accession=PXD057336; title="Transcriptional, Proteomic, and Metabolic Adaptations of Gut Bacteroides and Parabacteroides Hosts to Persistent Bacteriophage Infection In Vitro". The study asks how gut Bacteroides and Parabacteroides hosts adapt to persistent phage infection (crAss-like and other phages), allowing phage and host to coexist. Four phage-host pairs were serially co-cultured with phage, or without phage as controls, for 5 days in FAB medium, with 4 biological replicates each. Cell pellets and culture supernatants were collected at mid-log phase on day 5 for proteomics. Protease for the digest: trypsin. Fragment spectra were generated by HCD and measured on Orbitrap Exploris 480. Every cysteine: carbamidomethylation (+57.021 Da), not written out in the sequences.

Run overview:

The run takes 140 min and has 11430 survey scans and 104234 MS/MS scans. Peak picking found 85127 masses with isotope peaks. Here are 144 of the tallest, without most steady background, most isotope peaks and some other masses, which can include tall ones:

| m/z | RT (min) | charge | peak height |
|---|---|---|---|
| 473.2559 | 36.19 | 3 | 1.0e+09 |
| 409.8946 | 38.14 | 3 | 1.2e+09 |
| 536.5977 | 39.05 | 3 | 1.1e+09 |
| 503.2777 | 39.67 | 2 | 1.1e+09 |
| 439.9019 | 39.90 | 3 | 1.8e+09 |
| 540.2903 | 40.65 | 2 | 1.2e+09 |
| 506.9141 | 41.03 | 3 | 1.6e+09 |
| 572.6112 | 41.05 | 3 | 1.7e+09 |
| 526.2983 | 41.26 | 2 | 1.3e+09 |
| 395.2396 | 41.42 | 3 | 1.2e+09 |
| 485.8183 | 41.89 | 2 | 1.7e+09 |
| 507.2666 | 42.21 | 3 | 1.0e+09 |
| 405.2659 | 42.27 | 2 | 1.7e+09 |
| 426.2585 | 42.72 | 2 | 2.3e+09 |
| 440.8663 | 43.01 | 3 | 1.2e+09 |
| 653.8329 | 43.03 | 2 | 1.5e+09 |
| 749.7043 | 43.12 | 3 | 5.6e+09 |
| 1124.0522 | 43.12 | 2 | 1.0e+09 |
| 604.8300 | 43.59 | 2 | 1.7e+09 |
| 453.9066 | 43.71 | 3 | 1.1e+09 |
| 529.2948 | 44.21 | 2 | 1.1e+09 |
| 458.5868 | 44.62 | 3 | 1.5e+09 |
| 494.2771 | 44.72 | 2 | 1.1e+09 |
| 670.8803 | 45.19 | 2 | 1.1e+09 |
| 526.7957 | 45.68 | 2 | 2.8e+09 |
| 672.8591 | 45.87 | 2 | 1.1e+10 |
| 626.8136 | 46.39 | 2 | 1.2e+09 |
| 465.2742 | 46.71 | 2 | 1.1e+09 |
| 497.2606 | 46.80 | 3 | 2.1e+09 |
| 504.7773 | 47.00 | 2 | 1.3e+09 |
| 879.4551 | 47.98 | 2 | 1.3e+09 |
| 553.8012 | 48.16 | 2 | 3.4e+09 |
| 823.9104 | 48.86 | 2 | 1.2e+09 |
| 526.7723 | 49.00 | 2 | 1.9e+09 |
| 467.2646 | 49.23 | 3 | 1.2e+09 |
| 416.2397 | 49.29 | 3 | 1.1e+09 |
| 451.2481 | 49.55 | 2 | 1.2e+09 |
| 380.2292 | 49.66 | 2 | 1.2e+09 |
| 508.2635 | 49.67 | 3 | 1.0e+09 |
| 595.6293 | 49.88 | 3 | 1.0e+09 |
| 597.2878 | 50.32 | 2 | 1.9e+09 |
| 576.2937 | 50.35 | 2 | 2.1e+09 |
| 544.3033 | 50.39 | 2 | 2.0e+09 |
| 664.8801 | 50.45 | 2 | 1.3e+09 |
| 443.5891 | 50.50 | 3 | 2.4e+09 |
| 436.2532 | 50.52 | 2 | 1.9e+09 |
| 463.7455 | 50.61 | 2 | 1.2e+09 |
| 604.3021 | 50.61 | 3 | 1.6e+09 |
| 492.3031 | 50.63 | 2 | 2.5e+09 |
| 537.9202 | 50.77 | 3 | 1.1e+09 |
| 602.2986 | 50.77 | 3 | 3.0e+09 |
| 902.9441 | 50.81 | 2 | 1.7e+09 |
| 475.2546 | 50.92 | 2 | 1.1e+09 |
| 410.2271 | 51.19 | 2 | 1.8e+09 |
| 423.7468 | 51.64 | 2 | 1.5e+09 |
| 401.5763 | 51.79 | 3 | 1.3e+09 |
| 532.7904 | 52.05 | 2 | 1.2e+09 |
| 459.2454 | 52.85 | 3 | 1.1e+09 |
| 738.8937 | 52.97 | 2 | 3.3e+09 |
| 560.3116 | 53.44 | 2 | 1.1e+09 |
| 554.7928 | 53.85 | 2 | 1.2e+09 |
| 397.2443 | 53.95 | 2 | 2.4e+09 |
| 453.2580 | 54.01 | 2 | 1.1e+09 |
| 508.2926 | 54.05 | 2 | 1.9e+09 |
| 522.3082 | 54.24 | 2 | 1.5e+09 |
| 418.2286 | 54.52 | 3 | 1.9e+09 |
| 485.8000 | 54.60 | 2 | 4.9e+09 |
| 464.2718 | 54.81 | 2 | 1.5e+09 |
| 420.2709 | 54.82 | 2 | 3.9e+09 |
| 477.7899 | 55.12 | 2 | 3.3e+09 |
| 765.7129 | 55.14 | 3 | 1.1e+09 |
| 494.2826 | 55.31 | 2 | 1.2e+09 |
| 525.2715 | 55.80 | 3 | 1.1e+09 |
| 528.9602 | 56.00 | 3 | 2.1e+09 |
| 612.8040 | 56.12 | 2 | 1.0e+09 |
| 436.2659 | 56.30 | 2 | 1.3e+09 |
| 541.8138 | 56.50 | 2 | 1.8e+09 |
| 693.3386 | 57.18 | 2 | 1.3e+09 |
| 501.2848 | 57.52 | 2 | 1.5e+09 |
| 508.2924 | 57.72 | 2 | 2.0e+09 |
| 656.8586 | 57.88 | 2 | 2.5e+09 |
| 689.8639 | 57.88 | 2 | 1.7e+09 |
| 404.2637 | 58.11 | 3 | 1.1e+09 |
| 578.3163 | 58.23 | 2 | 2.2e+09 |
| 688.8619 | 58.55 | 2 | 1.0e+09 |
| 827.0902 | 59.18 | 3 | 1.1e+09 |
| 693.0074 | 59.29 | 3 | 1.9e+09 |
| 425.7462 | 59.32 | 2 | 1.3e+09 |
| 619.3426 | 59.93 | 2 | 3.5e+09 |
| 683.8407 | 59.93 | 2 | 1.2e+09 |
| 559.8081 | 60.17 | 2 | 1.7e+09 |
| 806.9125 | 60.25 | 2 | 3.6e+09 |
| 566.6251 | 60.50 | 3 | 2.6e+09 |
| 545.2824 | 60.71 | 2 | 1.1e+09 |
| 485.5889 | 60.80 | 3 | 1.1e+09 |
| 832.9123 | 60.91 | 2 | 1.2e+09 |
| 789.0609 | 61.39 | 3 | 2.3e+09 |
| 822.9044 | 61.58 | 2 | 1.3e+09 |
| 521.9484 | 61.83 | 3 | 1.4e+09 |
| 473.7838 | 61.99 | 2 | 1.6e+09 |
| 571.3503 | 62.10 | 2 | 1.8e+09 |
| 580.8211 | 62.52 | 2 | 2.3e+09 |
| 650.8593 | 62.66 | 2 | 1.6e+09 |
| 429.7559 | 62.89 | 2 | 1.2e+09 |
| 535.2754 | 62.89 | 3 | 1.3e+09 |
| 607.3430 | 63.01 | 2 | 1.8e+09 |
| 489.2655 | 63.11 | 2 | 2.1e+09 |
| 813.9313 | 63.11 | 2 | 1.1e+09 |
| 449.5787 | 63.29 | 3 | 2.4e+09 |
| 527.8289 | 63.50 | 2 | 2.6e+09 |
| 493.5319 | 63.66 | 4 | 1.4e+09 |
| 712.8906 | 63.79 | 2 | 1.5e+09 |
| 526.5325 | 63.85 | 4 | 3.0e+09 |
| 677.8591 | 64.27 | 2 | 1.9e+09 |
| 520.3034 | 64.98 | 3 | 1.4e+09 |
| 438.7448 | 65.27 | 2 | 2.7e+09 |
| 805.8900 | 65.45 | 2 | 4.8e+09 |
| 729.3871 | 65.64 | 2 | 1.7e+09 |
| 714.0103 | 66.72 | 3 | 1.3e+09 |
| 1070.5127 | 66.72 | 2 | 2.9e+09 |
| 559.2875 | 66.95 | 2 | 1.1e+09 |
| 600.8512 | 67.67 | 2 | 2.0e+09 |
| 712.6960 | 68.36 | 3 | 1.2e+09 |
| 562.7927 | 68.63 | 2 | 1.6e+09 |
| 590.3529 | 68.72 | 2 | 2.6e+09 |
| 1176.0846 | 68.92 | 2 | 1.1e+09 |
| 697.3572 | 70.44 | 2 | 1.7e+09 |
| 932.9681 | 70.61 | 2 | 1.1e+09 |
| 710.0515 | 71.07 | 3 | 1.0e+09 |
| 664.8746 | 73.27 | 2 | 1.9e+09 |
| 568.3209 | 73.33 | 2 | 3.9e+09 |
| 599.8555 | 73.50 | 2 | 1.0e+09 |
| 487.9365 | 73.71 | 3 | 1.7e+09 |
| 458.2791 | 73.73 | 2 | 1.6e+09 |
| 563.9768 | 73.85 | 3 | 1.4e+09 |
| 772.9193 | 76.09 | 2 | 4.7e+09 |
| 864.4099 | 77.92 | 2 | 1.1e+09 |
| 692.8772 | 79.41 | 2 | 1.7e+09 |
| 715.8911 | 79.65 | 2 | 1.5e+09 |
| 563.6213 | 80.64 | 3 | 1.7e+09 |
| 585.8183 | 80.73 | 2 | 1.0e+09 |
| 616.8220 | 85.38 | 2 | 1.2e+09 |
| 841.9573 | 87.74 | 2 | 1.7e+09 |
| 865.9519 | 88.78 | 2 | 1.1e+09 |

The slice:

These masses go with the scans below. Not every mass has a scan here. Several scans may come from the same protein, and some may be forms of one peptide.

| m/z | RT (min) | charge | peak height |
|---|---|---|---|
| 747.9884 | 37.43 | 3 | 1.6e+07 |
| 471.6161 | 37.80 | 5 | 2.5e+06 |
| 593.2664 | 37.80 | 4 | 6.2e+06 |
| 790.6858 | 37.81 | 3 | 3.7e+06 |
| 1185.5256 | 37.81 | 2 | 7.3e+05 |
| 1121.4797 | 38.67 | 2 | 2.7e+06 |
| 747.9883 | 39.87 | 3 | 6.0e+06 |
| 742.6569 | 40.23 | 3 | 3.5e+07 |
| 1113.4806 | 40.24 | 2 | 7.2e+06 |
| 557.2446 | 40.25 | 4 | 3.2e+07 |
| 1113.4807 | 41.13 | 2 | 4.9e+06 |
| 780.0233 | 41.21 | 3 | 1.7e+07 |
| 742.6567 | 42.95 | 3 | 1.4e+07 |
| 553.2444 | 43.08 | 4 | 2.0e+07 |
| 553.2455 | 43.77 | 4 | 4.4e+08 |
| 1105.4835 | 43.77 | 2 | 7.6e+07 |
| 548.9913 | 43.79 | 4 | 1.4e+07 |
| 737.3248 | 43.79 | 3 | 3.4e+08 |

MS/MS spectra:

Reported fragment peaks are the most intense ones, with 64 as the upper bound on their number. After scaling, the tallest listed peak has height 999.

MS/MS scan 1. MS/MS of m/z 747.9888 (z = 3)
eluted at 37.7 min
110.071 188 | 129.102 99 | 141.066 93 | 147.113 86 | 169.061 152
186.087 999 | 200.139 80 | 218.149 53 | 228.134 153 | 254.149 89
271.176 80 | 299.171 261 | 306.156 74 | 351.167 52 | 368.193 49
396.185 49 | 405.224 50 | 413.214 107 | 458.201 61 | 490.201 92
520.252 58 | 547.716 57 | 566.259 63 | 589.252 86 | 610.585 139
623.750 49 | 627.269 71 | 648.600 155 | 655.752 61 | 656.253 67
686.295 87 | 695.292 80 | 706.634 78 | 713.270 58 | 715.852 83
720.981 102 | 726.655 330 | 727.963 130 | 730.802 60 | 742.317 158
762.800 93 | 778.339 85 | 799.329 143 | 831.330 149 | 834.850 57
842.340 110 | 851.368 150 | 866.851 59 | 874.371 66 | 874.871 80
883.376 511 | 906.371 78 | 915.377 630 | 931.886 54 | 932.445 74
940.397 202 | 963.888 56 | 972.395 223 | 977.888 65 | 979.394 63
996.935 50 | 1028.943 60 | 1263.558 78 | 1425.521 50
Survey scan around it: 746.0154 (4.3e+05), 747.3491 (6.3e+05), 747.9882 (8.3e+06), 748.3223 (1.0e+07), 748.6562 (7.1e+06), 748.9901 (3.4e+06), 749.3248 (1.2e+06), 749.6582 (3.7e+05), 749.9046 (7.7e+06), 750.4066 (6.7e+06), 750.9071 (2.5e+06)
Ranking:
- ANINPAHVDSEDHM[+15.9949]ESNM[+15.9949]AK 99%
From: Elongation factor Ts (tsf, A0A415MTS2, Bacteroides intestinalis)
Marked peaks: 186.087: b2, 915.377: y16^2, 883.376: y16-64^2, 726.655: p-64^3, 299.171: b3, 972.395: y17^2, 940.397: y17-64^2, 110.071: imm H, 742.317: p-17^3, 648.600: y17^3, 228.134: internal NI, 169.061: b2-17, 831.330: y14^2, 799.329: y14-64^2, 842.340: y7, 413.214: b4, 129.102: y1-18, 762.800: y13^2, 490.201: y8^2, 686.295: y18^3, 147.113: y1, 778.339: y7-64, 200.139: y2-18, 271.176: a3, 906.371: y16-18^2, 1263.558: b12, 306.156: internal PAH, 656.253: y11^2+i, 566.259: y5, 979.394: y8, 458.201: y8-64^2, 655.752: y11^2, 730.802: y13-64^2, 1028.943: y18^2, 866.851: y15^2, 520.252: internal PAHVD, 713.270: y12^2, 834.850: y15-64^2, 547.716: y9^2, 963.888: y17-17^2, 218.149: y2, 1425.521: y12, 405.224: internal PAHV, 996.935: y18-64^2, 396.185: b4-17, 623.750: y11-64^2

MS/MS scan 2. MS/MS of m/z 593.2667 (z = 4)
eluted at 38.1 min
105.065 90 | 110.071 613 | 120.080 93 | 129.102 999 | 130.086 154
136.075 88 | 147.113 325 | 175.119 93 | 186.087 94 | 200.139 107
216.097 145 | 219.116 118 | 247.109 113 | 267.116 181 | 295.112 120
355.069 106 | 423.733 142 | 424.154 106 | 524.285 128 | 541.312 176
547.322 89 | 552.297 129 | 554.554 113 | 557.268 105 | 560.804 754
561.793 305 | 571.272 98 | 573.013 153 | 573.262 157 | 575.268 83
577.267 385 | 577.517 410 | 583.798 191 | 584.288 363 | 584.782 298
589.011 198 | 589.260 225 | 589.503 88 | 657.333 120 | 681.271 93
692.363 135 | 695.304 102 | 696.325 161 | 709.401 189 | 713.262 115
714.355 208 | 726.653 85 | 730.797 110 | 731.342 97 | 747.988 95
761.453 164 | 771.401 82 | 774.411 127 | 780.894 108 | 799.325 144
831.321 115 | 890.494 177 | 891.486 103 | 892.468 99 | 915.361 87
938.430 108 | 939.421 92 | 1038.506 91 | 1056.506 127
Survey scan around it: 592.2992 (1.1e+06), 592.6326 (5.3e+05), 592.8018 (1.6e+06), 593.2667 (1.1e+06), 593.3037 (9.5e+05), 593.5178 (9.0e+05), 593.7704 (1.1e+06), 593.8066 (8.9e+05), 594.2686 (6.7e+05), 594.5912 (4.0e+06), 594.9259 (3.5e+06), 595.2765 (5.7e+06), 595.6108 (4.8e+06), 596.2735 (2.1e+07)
Compared with scan 1, the neutral mass is about 128.09 Da heavier. Recurring here: scan 1's y1, y12^2, y14^2 and y16^2. Shifted by that mass: that scan's b4 to 541.312 (b5 here).
Ranking:
- KANINPAHVDSEDHM[+15.9949]ESNM[+15.9949]AK 90%
From: Elongation factor Ts (tsf, A0A415MTS2, Bacteroides intestinalis)
Marked peaks: 129.102: y1-18, 110.071: imm H, 577.517: p-64^4+i, 577.267: p-64^4, 147.113: y1, 589.260: p-17^4+i, 589.011: p-17^4, 709.401: b7, 541.312: b5, 696.325: b13^2, 130.086: y1-17, 799.325: y14-64^2, 423.733: b8^2, 692.363: b7-17, 524.285: b5-17, 831.321: y14^2, 713.262: y12^2, 554.554: y14^3, 200.139: b2, 695.304: y6, 747.988: y20^3, 681.271: y12-64^2, 915.361: y16^2

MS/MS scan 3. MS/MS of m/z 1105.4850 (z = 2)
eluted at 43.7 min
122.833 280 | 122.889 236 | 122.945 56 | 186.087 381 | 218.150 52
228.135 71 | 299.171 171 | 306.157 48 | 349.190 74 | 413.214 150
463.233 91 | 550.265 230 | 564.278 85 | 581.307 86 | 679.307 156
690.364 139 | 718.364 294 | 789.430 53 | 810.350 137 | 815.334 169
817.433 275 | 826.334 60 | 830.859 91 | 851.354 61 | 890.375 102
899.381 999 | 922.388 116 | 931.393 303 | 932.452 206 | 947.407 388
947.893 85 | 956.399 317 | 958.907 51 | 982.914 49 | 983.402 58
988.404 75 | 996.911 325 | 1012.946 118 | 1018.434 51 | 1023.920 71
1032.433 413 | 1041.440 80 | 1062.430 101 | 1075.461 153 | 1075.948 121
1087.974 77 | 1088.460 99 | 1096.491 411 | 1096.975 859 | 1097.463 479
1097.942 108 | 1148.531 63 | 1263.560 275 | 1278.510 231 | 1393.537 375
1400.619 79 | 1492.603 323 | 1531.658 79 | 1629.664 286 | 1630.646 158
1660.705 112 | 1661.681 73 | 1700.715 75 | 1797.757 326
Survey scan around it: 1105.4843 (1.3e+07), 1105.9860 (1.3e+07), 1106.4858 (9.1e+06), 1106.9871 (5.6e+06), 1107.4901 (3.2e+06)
Relative to scan 1, the neutral mass is about 31.99 Da lighter. The peaks in common include that scan's b2, b3, b4, b12 and y2. Shifted by that mass, divided by the ion's charge: that scan's y7 to 810.350, y8 to 947.407, y12 to 1393.537, y14^2 to 815.334, y16^2 to 899.381.
Ranking:
- ANINPAHVDSEDHMESNMAK 99%
From: Elongation factor Ts (tsf, A0A415MTS2, Bacteroides intestinalis)
Marked peaks: 899.381: y16^2, 1096.975: p-17^2, 1032.433: b19^2, 947.407: y8, 186.087: b2, 1393.537: y12, 1797.757: y16, 996.911: b18^2, 1492.603: y13, 956.399: y17^2, 931.393: b17^2, 718.364: b7, 1629.664: y14, 1263.560: b12, 817.433: b8, 1278.510: y11, 550.265: y5, 932.452: b9, 299.171: b3, 815.334: y14^2, 679.307: y6, 413.214: b4, 690.364: a7, 810.350: y7, 1012.946: y18^2, 922.388: b17-18^2, 1660.705: b15, 890.375: y16-18^2, 1062.430: y9, 830.859: b15^2, 463.233: y4, 581.307: b6, 947.893: y17-17^2, 564.278: b6-17, 1531.658: b14, 1400.619: b13, 1700.715: y15, 988.404: b18-17^2, 349.190: y3, 228.135: internal NI, 1023.920: b19-17^2, 1148.531: b11, 218.150: y2, 306.157: internal PAH

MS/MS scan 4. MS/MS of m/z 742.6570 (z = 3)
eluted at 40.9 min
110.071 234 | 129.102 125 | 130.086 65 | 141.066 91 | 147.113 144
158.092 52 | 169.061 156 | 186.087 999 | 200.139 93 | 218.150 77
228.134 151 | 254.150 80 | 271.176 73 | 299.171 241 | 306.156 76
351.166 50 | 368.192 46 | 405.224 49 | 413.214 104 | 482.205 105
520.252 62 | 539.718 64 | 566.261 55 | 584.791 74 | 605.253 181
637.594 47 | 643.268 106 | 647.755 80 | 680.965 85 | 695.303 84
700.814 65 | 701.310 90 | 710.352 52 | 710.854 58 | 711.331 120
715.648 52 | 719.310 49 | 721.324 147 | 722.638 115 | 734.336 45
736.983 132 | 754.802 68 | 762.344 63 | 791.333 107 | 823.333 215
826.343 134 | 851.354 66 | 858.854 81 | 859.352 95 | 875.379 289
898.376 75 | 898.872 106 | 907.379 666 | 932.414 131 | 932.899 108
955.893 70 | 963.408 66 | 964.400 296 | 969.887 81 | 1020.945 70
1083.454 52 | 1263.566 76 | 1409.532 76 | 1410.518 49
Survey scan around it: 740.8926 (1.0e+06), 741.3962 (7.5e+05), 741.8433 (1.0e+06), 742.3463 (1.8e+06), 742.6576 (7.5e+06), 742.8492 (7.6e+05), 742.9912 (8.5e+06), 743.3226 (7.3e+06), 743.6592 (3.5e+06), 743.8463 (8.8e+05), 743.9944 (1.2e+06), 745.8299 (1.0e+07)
Compared with scan 1, this peptide measures about 16.00 Da lighter. Recurring here: that scan's b2, b3, b4, b12, y1, y2 and y5. Shifted by that mass, divided by the ion's charge: that scan's y7 to 826.343, y8 to 963.408, y8^2 to 482.205, y9^2 to 539.718, y11^2 to 647.755.
Ranking:
- ANINPAHVDSEDHMESNM[+15.9949]AK 99%
From: Elongation factor Ts (tsf, A0A415MTS2, Bacteroides intestinalis)
Marked peaks: 186.087: b2, 907.379: y16^2, 964.400: y17^2, 875.379: y16-64^2, 299.171: b3, 110.071: imm H, 823.333: y14^2, 169.061: b2-17, 228.134: internal NI, 721.324: p-64^3, 147.113: y1, 826.343: y7, 736.983: p-17^3, 129.102: y1-18, 791.333: y14-64^2, 898.872: y16-17^2, 643.268: y17^3, 482.205: y8^2, 413.214: b4, 859.352: y15^2+i, 200.139: y2-18, 701.310: b13^2+i, 680.965: y18^3, 695.303: y6, 858.854: y15^2, 647.755: y11^2, 218.150: y2, 1263.566: b12, 1409.532: y12, 306.156: internal PAH, 898.376: y16-18^2, 271.176: a3, 955.893: y17-17^2, 1020.945: y18^2, 754.802: y13^2, 963.408: y8, 130.086: y1-17, 700.814: b13^2, 539.718: y9^2, 762.344: y7-64, 520.252: internal PAHVD, 566.261: y5, 158.092: a2, 405.224: internal PAHV

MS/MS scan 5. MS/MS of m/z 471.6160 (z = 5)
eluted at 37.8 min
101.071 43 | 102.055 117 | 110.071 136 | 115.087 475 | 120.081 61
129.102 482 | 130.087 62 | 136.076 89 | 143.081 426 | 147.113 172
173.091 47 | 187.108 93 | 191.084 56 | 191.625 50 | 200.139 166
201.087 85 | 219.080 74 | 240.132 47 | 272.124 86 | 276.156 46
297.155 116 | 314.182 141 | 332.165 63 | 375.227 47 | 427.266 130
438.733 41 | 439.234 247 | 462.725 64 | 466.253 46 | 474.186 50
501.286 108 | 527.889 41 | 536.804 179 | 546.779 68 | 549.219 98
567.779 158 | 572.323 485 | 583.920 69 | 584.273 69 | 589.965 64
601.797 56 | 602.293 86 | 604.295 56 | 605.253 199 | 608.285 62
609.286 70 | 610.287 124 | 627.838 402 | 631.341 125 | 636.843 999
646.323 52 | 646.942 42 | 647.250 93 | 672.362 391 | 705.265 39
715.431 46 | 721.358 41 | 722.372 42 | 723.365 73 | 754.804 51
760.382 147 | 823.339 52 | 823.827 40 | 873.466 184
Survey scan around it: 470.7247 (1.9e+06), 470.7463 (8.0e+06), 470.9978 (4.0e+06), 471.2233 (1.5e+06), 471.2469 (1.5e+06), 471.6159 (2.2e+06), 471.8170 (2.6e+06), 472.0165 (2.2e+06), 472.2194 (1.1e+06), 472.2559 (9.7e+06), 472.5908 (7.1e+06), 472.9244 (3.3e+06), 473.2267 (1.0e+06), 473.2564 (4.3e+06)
Ranking:
- KANINPAHVDSEDHM[+15.9949]ESNMAK 40%
- KANINPAHVDSEEHM[+15.9949]DSNMAK 35%
- KANINPAHVDSEDHMESNM[+15.9949]AK 10%
From: Elongation factor Ts (tsf, A0A415MTS2, Bacteroides intestinalis), if the peptide is right
Marked peaks, assuming the first: 129.102: y1-18, 605.253: y16^3, 147.113: y1, 200.139: b2, 314.182: b3, 110.071: imm H, 427.266: b4, 102.055: imm E, 297.155: b3-17, 549.219: y14^3, 332.165: y3-17, 130.087: y1-17, 823.339: y14^2, 754.804: y13^2, 705.265: y12^2
Probably co-isolated: AAEAAKIEGAQVEK [z=3] - 143.081: b2, 272.124: b3, 276.156: y2, 375.227: y3, 631.341: y6, 760.382: y7, 873.466: y8

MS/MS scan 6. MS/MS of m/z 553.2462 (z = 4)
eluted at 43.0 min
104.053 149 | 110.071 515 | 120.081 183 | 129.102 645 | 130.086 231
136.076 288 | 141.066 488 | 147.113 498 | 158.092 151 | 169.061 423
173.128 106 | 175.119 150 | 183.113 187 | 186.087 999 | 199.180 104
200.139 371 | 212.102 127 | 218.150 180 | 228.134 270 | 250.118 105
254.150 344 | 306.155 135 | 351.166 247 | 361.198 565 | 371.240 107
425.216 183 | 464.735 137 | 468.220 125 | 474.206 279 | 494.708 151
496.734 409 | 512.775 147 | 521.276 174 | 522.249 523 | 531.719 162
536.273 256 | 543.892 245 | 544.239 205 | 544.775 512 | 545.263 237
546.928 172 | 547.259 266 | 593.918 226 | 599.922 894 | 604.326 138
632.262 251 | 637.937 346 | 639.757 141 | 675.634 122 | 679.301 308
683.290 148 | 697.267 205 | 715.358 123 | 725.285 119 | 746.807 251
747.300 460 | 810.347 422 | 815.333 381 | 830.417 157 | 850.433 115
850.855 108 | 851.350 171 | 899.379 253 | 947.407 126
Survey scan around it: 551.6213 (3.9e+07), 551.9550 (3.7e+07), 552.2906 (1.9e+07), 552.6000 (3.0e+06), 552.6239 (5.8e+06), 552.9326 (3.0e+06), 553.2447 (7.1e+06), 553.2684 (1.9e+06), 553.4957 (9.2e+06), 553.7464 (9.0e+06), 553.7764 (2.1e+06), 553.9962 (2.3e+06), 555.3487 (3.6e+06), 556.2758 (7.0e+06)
The same neutral mass as scan 3, at another charge. Shared peaks include that scan's b2, y2, y6, y7, y8, y14^2 and y16^2.
Ranking:
- ANINPAHVDSEDHMESNMAK 99%
From: Elongation factor Ts (tsf, A0A415MTS2, Bacteroides intestinalis)
Marked peaks: 186.087: b2, 599.922: y16^3, 129.102: y1-18, 110.071: imm H, 147.113: y1, 169.061: b2-17, 810.347: y7, 815.333: y14^2, 200.139: y2-18, 637.937: y17^3, 679.301: y6, 474.206: y8^2, 228.134: internal NI, 899.379: y16^2, 746.807: y13^2, 543.892: y14^3, 130.086: y1-17, 697.267: y12^2, 218.150: y2, 851.350: y15^2+i, 531.719: y9^2, 158.092: a2, 104.053: imm M, 639.757: y11^2, 306.155: internal PAH, 212.102: internal NP, 947.407: y8, 675.634: y18^3, 850.855: y15^2

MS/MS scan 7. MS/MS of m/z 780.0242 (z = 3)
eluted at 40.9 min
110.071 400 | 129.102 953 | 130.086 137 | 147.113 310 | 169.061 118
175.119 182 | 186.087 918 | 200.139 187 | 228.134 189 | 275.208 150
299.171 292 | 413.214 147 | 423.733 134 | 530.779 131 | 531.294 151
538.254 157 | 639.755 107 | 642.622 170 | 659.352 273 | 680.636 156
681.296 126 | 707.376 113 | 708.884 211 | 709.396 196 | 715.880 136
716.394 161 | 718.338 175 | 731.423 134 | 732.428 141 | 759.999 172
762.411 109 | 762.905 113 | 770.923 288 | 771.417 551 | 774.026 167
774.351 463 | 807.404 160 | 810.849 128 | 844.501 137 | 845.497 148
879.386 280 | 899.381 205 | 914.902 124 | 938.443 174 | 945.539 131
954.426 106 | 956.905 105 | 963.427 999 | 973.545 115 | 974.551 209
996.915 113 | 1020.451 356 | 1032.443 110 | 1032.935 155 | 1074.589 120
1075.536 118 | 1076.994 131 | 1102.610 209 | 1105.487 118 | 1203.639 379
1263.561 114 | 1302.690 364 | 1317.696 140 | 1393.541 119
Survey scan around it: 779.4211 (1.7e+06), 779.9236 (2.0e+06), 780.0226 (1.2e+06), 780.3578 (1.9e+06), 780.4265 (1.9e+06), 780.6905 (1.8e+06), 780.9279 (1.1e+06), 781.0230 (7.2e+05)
Ranking: unassigned

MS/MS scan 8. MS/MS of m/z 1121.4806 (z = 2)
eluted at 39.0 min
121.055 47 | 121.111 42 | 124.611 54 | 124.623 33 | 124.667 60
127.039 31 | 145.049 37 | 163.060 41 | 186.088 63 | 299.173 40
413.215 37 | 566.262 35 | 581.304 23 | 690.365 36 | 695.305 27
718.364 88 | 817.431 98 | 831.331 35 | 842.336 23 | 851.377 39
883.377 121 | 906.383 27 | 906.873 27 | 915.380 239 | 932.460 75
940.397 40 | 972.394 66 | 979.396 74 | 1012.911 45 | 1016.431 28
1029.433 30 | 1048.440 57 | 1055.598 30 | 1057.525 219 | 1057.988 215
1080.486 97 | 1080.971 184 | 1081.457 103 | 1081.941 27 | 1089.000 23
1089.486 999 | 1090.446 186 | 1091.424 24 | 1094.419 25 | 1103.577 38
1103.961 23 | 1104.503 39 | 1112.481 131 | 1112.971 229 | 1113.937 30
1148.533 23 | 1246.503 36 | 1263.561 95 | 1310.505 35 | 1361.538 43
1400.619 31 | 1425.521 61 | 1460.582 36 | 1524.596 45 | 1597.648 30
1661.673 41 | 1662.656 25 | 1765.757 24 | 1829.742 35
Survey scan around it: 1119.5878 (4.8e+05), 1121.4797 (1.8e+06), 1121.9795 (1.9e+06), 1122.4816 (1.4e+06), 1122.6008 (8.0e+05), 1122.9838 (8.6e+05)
The same neutral mass as scan 1, in a different charge state. The peaks in common include that scan's b12, y5, y7, y8, y12, y14^2, y16^2 and y17^2.
Ranking:
- ANINPAHVDSEDHM[+15.9949]ESNM[+15.9949]AK 99%
From: Elongation factor Ts (tsf, A0A415MTS2, Bacteroides intestinalis)
Marked peaks: 1089.486: p-64^2, 915.380: y16^2, 1112.971: p-17^2, 1112.481: p-18^2, 883.377: y16-64^2, 817.431: b8, 1263.561: b12, 718.364: b7, 932.460: b9, 979.396: y8, 972.394: y17^2, 186.088: b2, 1425.521: y12, 1012.911: b18^2, 1524.596: y13, 1361.538: y12-64, 1661.673: y14, 940.397: y17-64^2, 299.173: b3, 413.215: b4, 690.365: a7, 1246.503: y11-64, 831.331: y14^2, 566.262: y5, 1829.742: y16, 1310.505: y11, 1400.619: b13, 1597.648: y14-64, 695.305: y6, 906.873: y16-17^2, 1094.419: y9, 1765.757: y16-64, 581.304: b6, 1148.533: b11, 842.336: y7

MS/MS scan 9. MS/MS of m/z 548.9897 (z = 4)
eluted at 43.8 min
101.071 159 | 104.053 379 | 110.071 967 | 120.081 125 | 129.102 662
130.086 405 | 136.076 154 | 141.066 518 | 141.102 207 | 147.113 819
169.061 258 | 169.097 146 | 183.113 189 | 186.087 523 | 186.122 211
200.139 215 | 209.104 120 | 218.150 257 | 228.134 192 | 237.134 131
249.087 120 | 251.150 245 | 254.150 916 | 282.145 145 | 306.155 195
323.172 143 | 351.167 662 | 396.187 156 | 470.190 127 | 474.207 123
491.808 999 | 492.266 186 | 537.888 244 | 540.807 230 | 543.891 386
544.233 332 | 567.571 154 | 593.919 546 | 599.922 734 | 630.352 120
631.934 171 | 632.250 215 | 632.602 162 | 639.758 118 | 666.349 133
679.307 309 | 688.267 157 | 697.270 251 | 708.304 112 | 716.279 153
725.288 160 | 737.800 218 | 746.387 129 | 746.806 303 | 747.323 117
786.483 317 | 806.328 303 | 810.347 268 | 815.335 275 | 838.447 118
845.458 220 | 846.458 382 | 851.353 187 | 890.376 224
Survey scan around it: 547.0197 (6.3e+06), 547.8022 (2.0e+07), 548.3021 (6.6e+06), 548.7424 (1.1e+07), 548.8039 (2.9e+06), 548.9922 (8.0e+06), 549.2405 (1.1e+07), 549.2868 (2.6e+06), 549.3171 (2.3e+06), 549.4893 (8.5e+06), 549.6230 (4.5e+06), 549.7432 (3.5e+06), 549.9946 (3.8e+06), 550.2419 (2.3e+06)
Against scan 3, the neutral mass is about 17.03 Da lighter. Shared peaks include that scan's b2, y2, y6, y7 and y14^2. Moved by the same mass: that scan's b4 to 396.187.
Ranking:
- ANIN[-17.0265]PAHVDSEDHMESNMAK 65%
From: Elongation factor Ts (tsf, A0A415MTS2, Bacteroides intestinalis), if the peptide is right
Marked peaks: 110.071: imm H, 147.113: y1, 599.922: y16^3, 129.102: y1-18, 186.087: b2, 130.086: y1-17, 543.891: y14^3, 104.053: imm M, 679.307: y6, 746.806: y13^2, 806.328: y14-18^2, 815.335: y14^2, 810.347: y7, 169.061: b2-17, 218.150: y2, 697.270: y12^2, 890.376: y16-18^2, 737.800: y13-18^2, 200.139: y2-18, 141.102: internal PA-28, 306.155: internal PAH, 228.134: internal NI, 688.267: y12-18^2, 396.187: b4, 567.571: y15^3, 169.097: internal PA, 282.145: b3-17, 237.134: internal HV, 474.207: y8^2, 209.104: internal AH, 639.758: y11^2

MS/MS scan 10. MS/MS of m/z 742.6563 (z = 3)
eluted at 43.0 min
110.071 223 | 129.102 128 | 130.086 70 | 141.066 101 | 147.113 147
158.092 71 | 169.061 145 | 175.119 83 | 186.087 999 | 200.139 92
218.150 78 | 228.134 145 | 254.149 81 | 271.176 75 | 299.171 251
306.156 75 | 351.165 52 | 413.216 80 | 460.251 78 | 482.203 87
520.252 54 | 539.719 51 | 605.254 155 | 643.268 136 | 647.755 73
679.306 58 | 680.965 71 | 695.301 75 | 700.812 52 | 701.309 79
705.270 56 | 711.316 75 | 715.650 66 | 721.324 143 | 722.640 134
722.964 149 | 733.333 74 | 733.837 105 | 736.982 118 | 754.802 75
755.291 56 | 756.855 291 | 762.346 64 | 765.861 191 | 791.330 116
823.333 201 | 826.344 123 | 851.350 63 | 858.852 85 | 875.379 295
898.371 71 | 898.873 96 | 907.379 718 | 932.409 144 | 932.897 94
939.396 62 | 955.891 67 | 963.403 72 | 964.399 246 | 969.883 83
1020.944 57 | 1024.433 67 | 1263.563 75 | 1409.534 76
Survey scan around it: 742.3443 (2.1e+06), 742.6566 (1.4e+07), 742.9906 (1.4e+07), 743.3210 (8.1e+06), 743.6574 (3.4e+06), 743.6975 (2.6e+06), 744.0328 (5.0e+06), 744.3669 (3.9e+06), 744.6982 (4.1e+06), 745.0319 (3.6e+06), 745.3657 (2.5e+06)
Same precursor as scan 4, but 2 min later. A modification may sit on another residue here, which would move the fragments between the two sites. Recurring here: scan 4's y13^2, y14^2, y15^2, y16^2, y17^2, y17^3, y18^2 and y18^3.
Ranking:
- ANINPAHVDSEDHM[+15.9949]ESNMAK 80%
- ANINPAHVDSEDHMESNM[+15.9949]AK 20%
These differ only in where the modification sits.
From: Elongation factor Ts (tsf, A0A415MTS2, Bacteroides intestinalis)
Marked peaks, assuming the first: 186.087: b2, 907.379: y16^2, 875.379: y16-64^2, 299.171: b3, 964.399: y17^2, 110.071: imm H, 823.333: y14^2, 147.113: y1, 228.134: internal NI, 169.061: b2-17, 721.324: p-64^3, 643.268: y17^3, 129.102: y1-18, 826.344: y7, 736.982: p-17^3, 791.330: y14-64^2, 898.873: y16-18^2+i, 200.139: y2-18, 482.203: y8^2, 858.852: y15^2, 413.216: b4, 701.309: b13^2+i, 218.150: y2, 1409.534: y12, 306.156: internal PAH, 754.802: y13^2, 1263.563: b12, 271.176: a3, 647.755: y11^2, 963.403: y8, 158.092: a2, 898.371: y16-18^2, 680.965: y18^3, 130.086: y1-17, 955.891: y17-17^2, 762.346: y7-64, 939.396: b17^2, 679.306: y6, 1020.944: y18^2, 705.270: y12^2, 520.252: internal PAHVD, 700.812: b13^2, 539.719: y9^2

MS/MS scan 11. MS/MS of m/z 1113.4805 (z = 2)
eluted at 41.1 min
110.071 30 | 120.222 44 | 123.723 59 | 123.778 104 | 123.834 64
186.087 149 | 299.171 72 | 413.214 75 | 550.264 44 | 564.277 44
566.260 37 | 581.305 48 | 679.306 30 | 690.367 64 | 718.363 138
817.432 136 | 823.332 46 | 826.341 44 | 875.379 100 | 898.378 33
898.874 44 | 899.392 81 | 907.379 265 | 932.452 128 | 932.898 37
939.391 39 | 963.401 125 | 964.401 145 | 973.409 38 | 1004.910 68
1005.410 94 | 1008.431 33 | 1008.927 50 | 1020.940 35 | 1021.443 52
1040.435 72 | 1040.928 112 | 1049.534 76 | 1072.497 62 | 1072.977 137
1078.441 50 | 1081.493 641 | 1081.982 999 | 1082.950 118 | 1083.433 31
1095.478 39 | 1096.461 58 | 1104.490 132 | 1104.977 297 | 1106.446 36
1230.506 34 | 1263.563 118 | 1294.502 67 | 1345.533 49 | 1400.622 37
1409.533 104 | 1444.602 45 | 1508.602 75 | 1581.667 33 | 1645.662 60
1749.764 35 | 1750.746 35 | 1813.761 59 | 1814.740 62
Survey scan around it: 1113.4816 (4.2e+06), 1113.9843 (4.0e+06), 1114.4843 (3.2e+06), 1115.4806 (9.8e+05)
The same neutral mass as scan 4, at another charge and at about the same time. A modification may sit on another residue here, which would move the fragments between the two sites. Recurring here: scan 4's b12, y7, y8, y12, y14^2, y16^2, y17^2 and y18^2.
Ranking:
- ANINPAHVDSEDHM[+15.9949]ESNMAK 98%
From: Elongation factor Ts (tsf, A0A415MTS2, Bacteroides intestinalis)
Marked peaks: 1104.977: p-17^2, 907.379: y16^2, 186.087: b2, 964.401: y17^2, 718.363: b7, 817.432: b8, 932.452: b9, 963.401: y8, 1263.563: b12, 1040.928: b19^2+i, 1409.533: y12, 875.379: y16-64^2, 1005.410: b18^2+i, 413.214: b4, 1508.602: y13, 1040.435: b19^2, 299.171: b3, 1004.910: b18^2, 1294.502: y11, 690.367: a7, 1645.662: y14, 1813.761: y16, 1021.443: y18^2+i, 1078.441: y9, 1345.533: y12-64, 581.305: b6, 823.332: y14^2, 1444.602: y13-64, 550.264: y5, 898.874: y16-17^2, 826.341: y7, 564.277: b6-17, 939.391: b17^2, 566.260: b11-17^2, 1400.622: b13, 1020.940: y18^2, 1230.506: y11-64, 898.378: y16-18^2, 1581.667: y14-64, 110.071: imm H, 679.306: y6

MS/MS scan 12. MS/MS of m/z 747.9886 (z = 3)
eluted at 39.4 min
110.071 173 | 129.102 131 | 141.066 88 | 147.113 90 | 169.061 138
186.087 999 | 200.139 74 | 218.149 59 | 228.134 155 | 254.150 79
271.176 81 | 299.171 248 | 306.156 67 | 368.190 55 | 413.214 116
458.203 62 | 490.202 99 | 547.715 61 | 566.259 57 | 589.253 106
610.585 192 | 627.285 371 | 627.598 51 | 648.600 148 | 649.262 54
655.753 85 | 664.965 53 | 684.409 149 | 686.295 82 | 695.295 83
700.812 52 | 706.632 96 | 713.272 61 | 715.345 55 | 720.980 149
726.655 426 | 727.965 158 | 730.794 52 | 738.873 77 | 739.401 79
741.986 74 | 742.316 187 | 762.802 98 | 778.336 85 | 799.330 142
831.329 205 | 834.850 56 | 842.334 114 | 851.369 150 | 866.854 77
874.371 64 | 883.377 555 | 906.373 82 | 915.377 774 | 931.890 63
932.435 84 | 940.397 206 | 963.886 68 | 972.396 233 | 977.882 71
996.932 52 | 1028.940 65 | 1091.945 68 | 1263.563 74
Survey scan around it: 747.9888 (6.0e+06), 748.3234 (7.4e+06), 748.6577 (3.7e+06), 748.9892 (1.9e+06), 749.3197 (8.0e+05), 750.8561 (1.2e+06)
The same precursor as scan 1, but 2 min later. Recurring here: that scan's y13^2, y14^2, y15^2, y16^2, y17^2, y17^3, y18^2 and y18^3.
Ranking:
- ANINPAHVDSEDHM[+15.9949]ESNM[+15.9949]AK 99%
From: Elongation factor Ts (tsf, A0A415MTS2, Bacteroides intestinalis)
Marked peaks: 186.087: b2, 915.377: y16^2, 883.377: y16-64^2, 726.655: p-64^3, 299.171: b3, 972.396: y17^2, 940.397: y17-64^2, 831.329: y14^2, 742.316: p-17^3, 110.071: imm H, 228.134: internal NI, 648.600: y17^3, 799.330: y14-64^2, 169.061: b2-17, 129.102: y1-18, 413.214: b4, 842.334: y7, 490.202: y8^2, 762.802: y13^2, 147.113: y1, 655.753: y11^2, 778.336: y7-64, 695.295: y6, 906.373: y16-18^2, 686.295: y18^3, 271.176: a3, 866.854: y15^2, 200.139: y2-18, 1263.563: b12, 741.986: p-18^3, 963.886: y17-17^2, 306.156: internal PAH, 1028.940: y18^2, 458.203: y8-64^2, 713.272: y12^2, 547.715: y9^2, 218.149: y2, 566.259: y5, 834.850: y15-64^2, 700.812: b13^2, 996.932: y18-64^2

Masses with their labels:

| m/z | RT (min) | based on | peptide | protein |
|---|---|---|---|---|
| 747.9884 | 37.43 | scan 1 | ANINPAHVDSEDHM[+15.9949]ESNM[+15.9949]AK | tsf |
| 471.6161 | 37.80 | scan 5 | KANINPAHVDSEDHM[+15.9949]ESNMAK (only a guess) | tsf, if the peptide is right |
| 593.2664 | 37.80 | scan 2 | KANINPAHVDSEDHM[+15.9949]ESNM[+15.9949]AK | tsf |
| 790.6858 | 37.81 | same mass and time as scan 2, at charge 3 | KANINPAHVDSEDHM[+15.9949]ESNM[+15.9949]AK | tsf |
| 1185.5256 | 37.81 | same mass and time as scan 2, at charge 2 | KANINPAHVDSEDHM[+15.9949]ESNM[+15.9949]AK | tsf |
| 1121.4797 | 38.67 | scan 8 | ANINPAHVDSEDHM[+15.9949]ESNM[+15.9949]AK | tsf |
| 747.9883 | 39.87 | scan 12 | ANINPAHVDSEDHM[+15.9949]ESNM[+15.9949]AK | tsf |
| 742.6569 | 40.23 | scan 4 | ANINPAHVDSEDHMESNM[+15.9949]AK | tsf |
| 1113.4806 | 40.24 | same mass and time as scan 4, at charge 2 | ANINPAHVDSEDHMESNM[+15.9949]AK | tsf |
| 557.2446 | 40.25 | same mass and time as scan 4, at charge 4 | ANINPAHVDSEDHMESNM[+15.9949]AK | tsf |
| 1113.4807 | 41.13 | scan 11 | ANINPAHVDSEDHM[+15.9949]ESNMAK | tsf |
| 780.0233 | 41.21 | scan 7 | unassigned | - |
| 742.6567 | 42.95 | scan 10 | ANINPAHVDSEDHM[+15.9949]ESNMAK (site uncertain) | tsf |
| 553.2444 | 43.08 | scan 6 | ANINPAHVDSEDHMESNMAK | tsf |
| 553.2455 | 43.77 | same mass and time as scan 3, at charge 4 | ANINPAHVDSEDHMESNMAK | tsf |
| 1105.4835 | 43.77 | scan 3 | ANINPAHVDSEDHMESNMAK | tsf |
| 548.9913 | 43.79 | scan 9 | ANIN[-17.0265]PAHVDSEDHMESNMAK (uncertain) | tsf, if the peptide is right |
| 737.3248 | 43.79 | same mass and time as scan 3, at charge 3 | ANINPAHVDSEDHMESNMAK | tsf |

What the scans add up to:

- Scans 1, 2, 3, 4, 6, 8, 10, 11 and 12: 2 peptides of Elongation factor Ts (tsf, A0A415MTS2, Bacteroides intestinalis). These scans cover residues 225-245 of its 330 residues. Scans 5 and 9 may belong here too.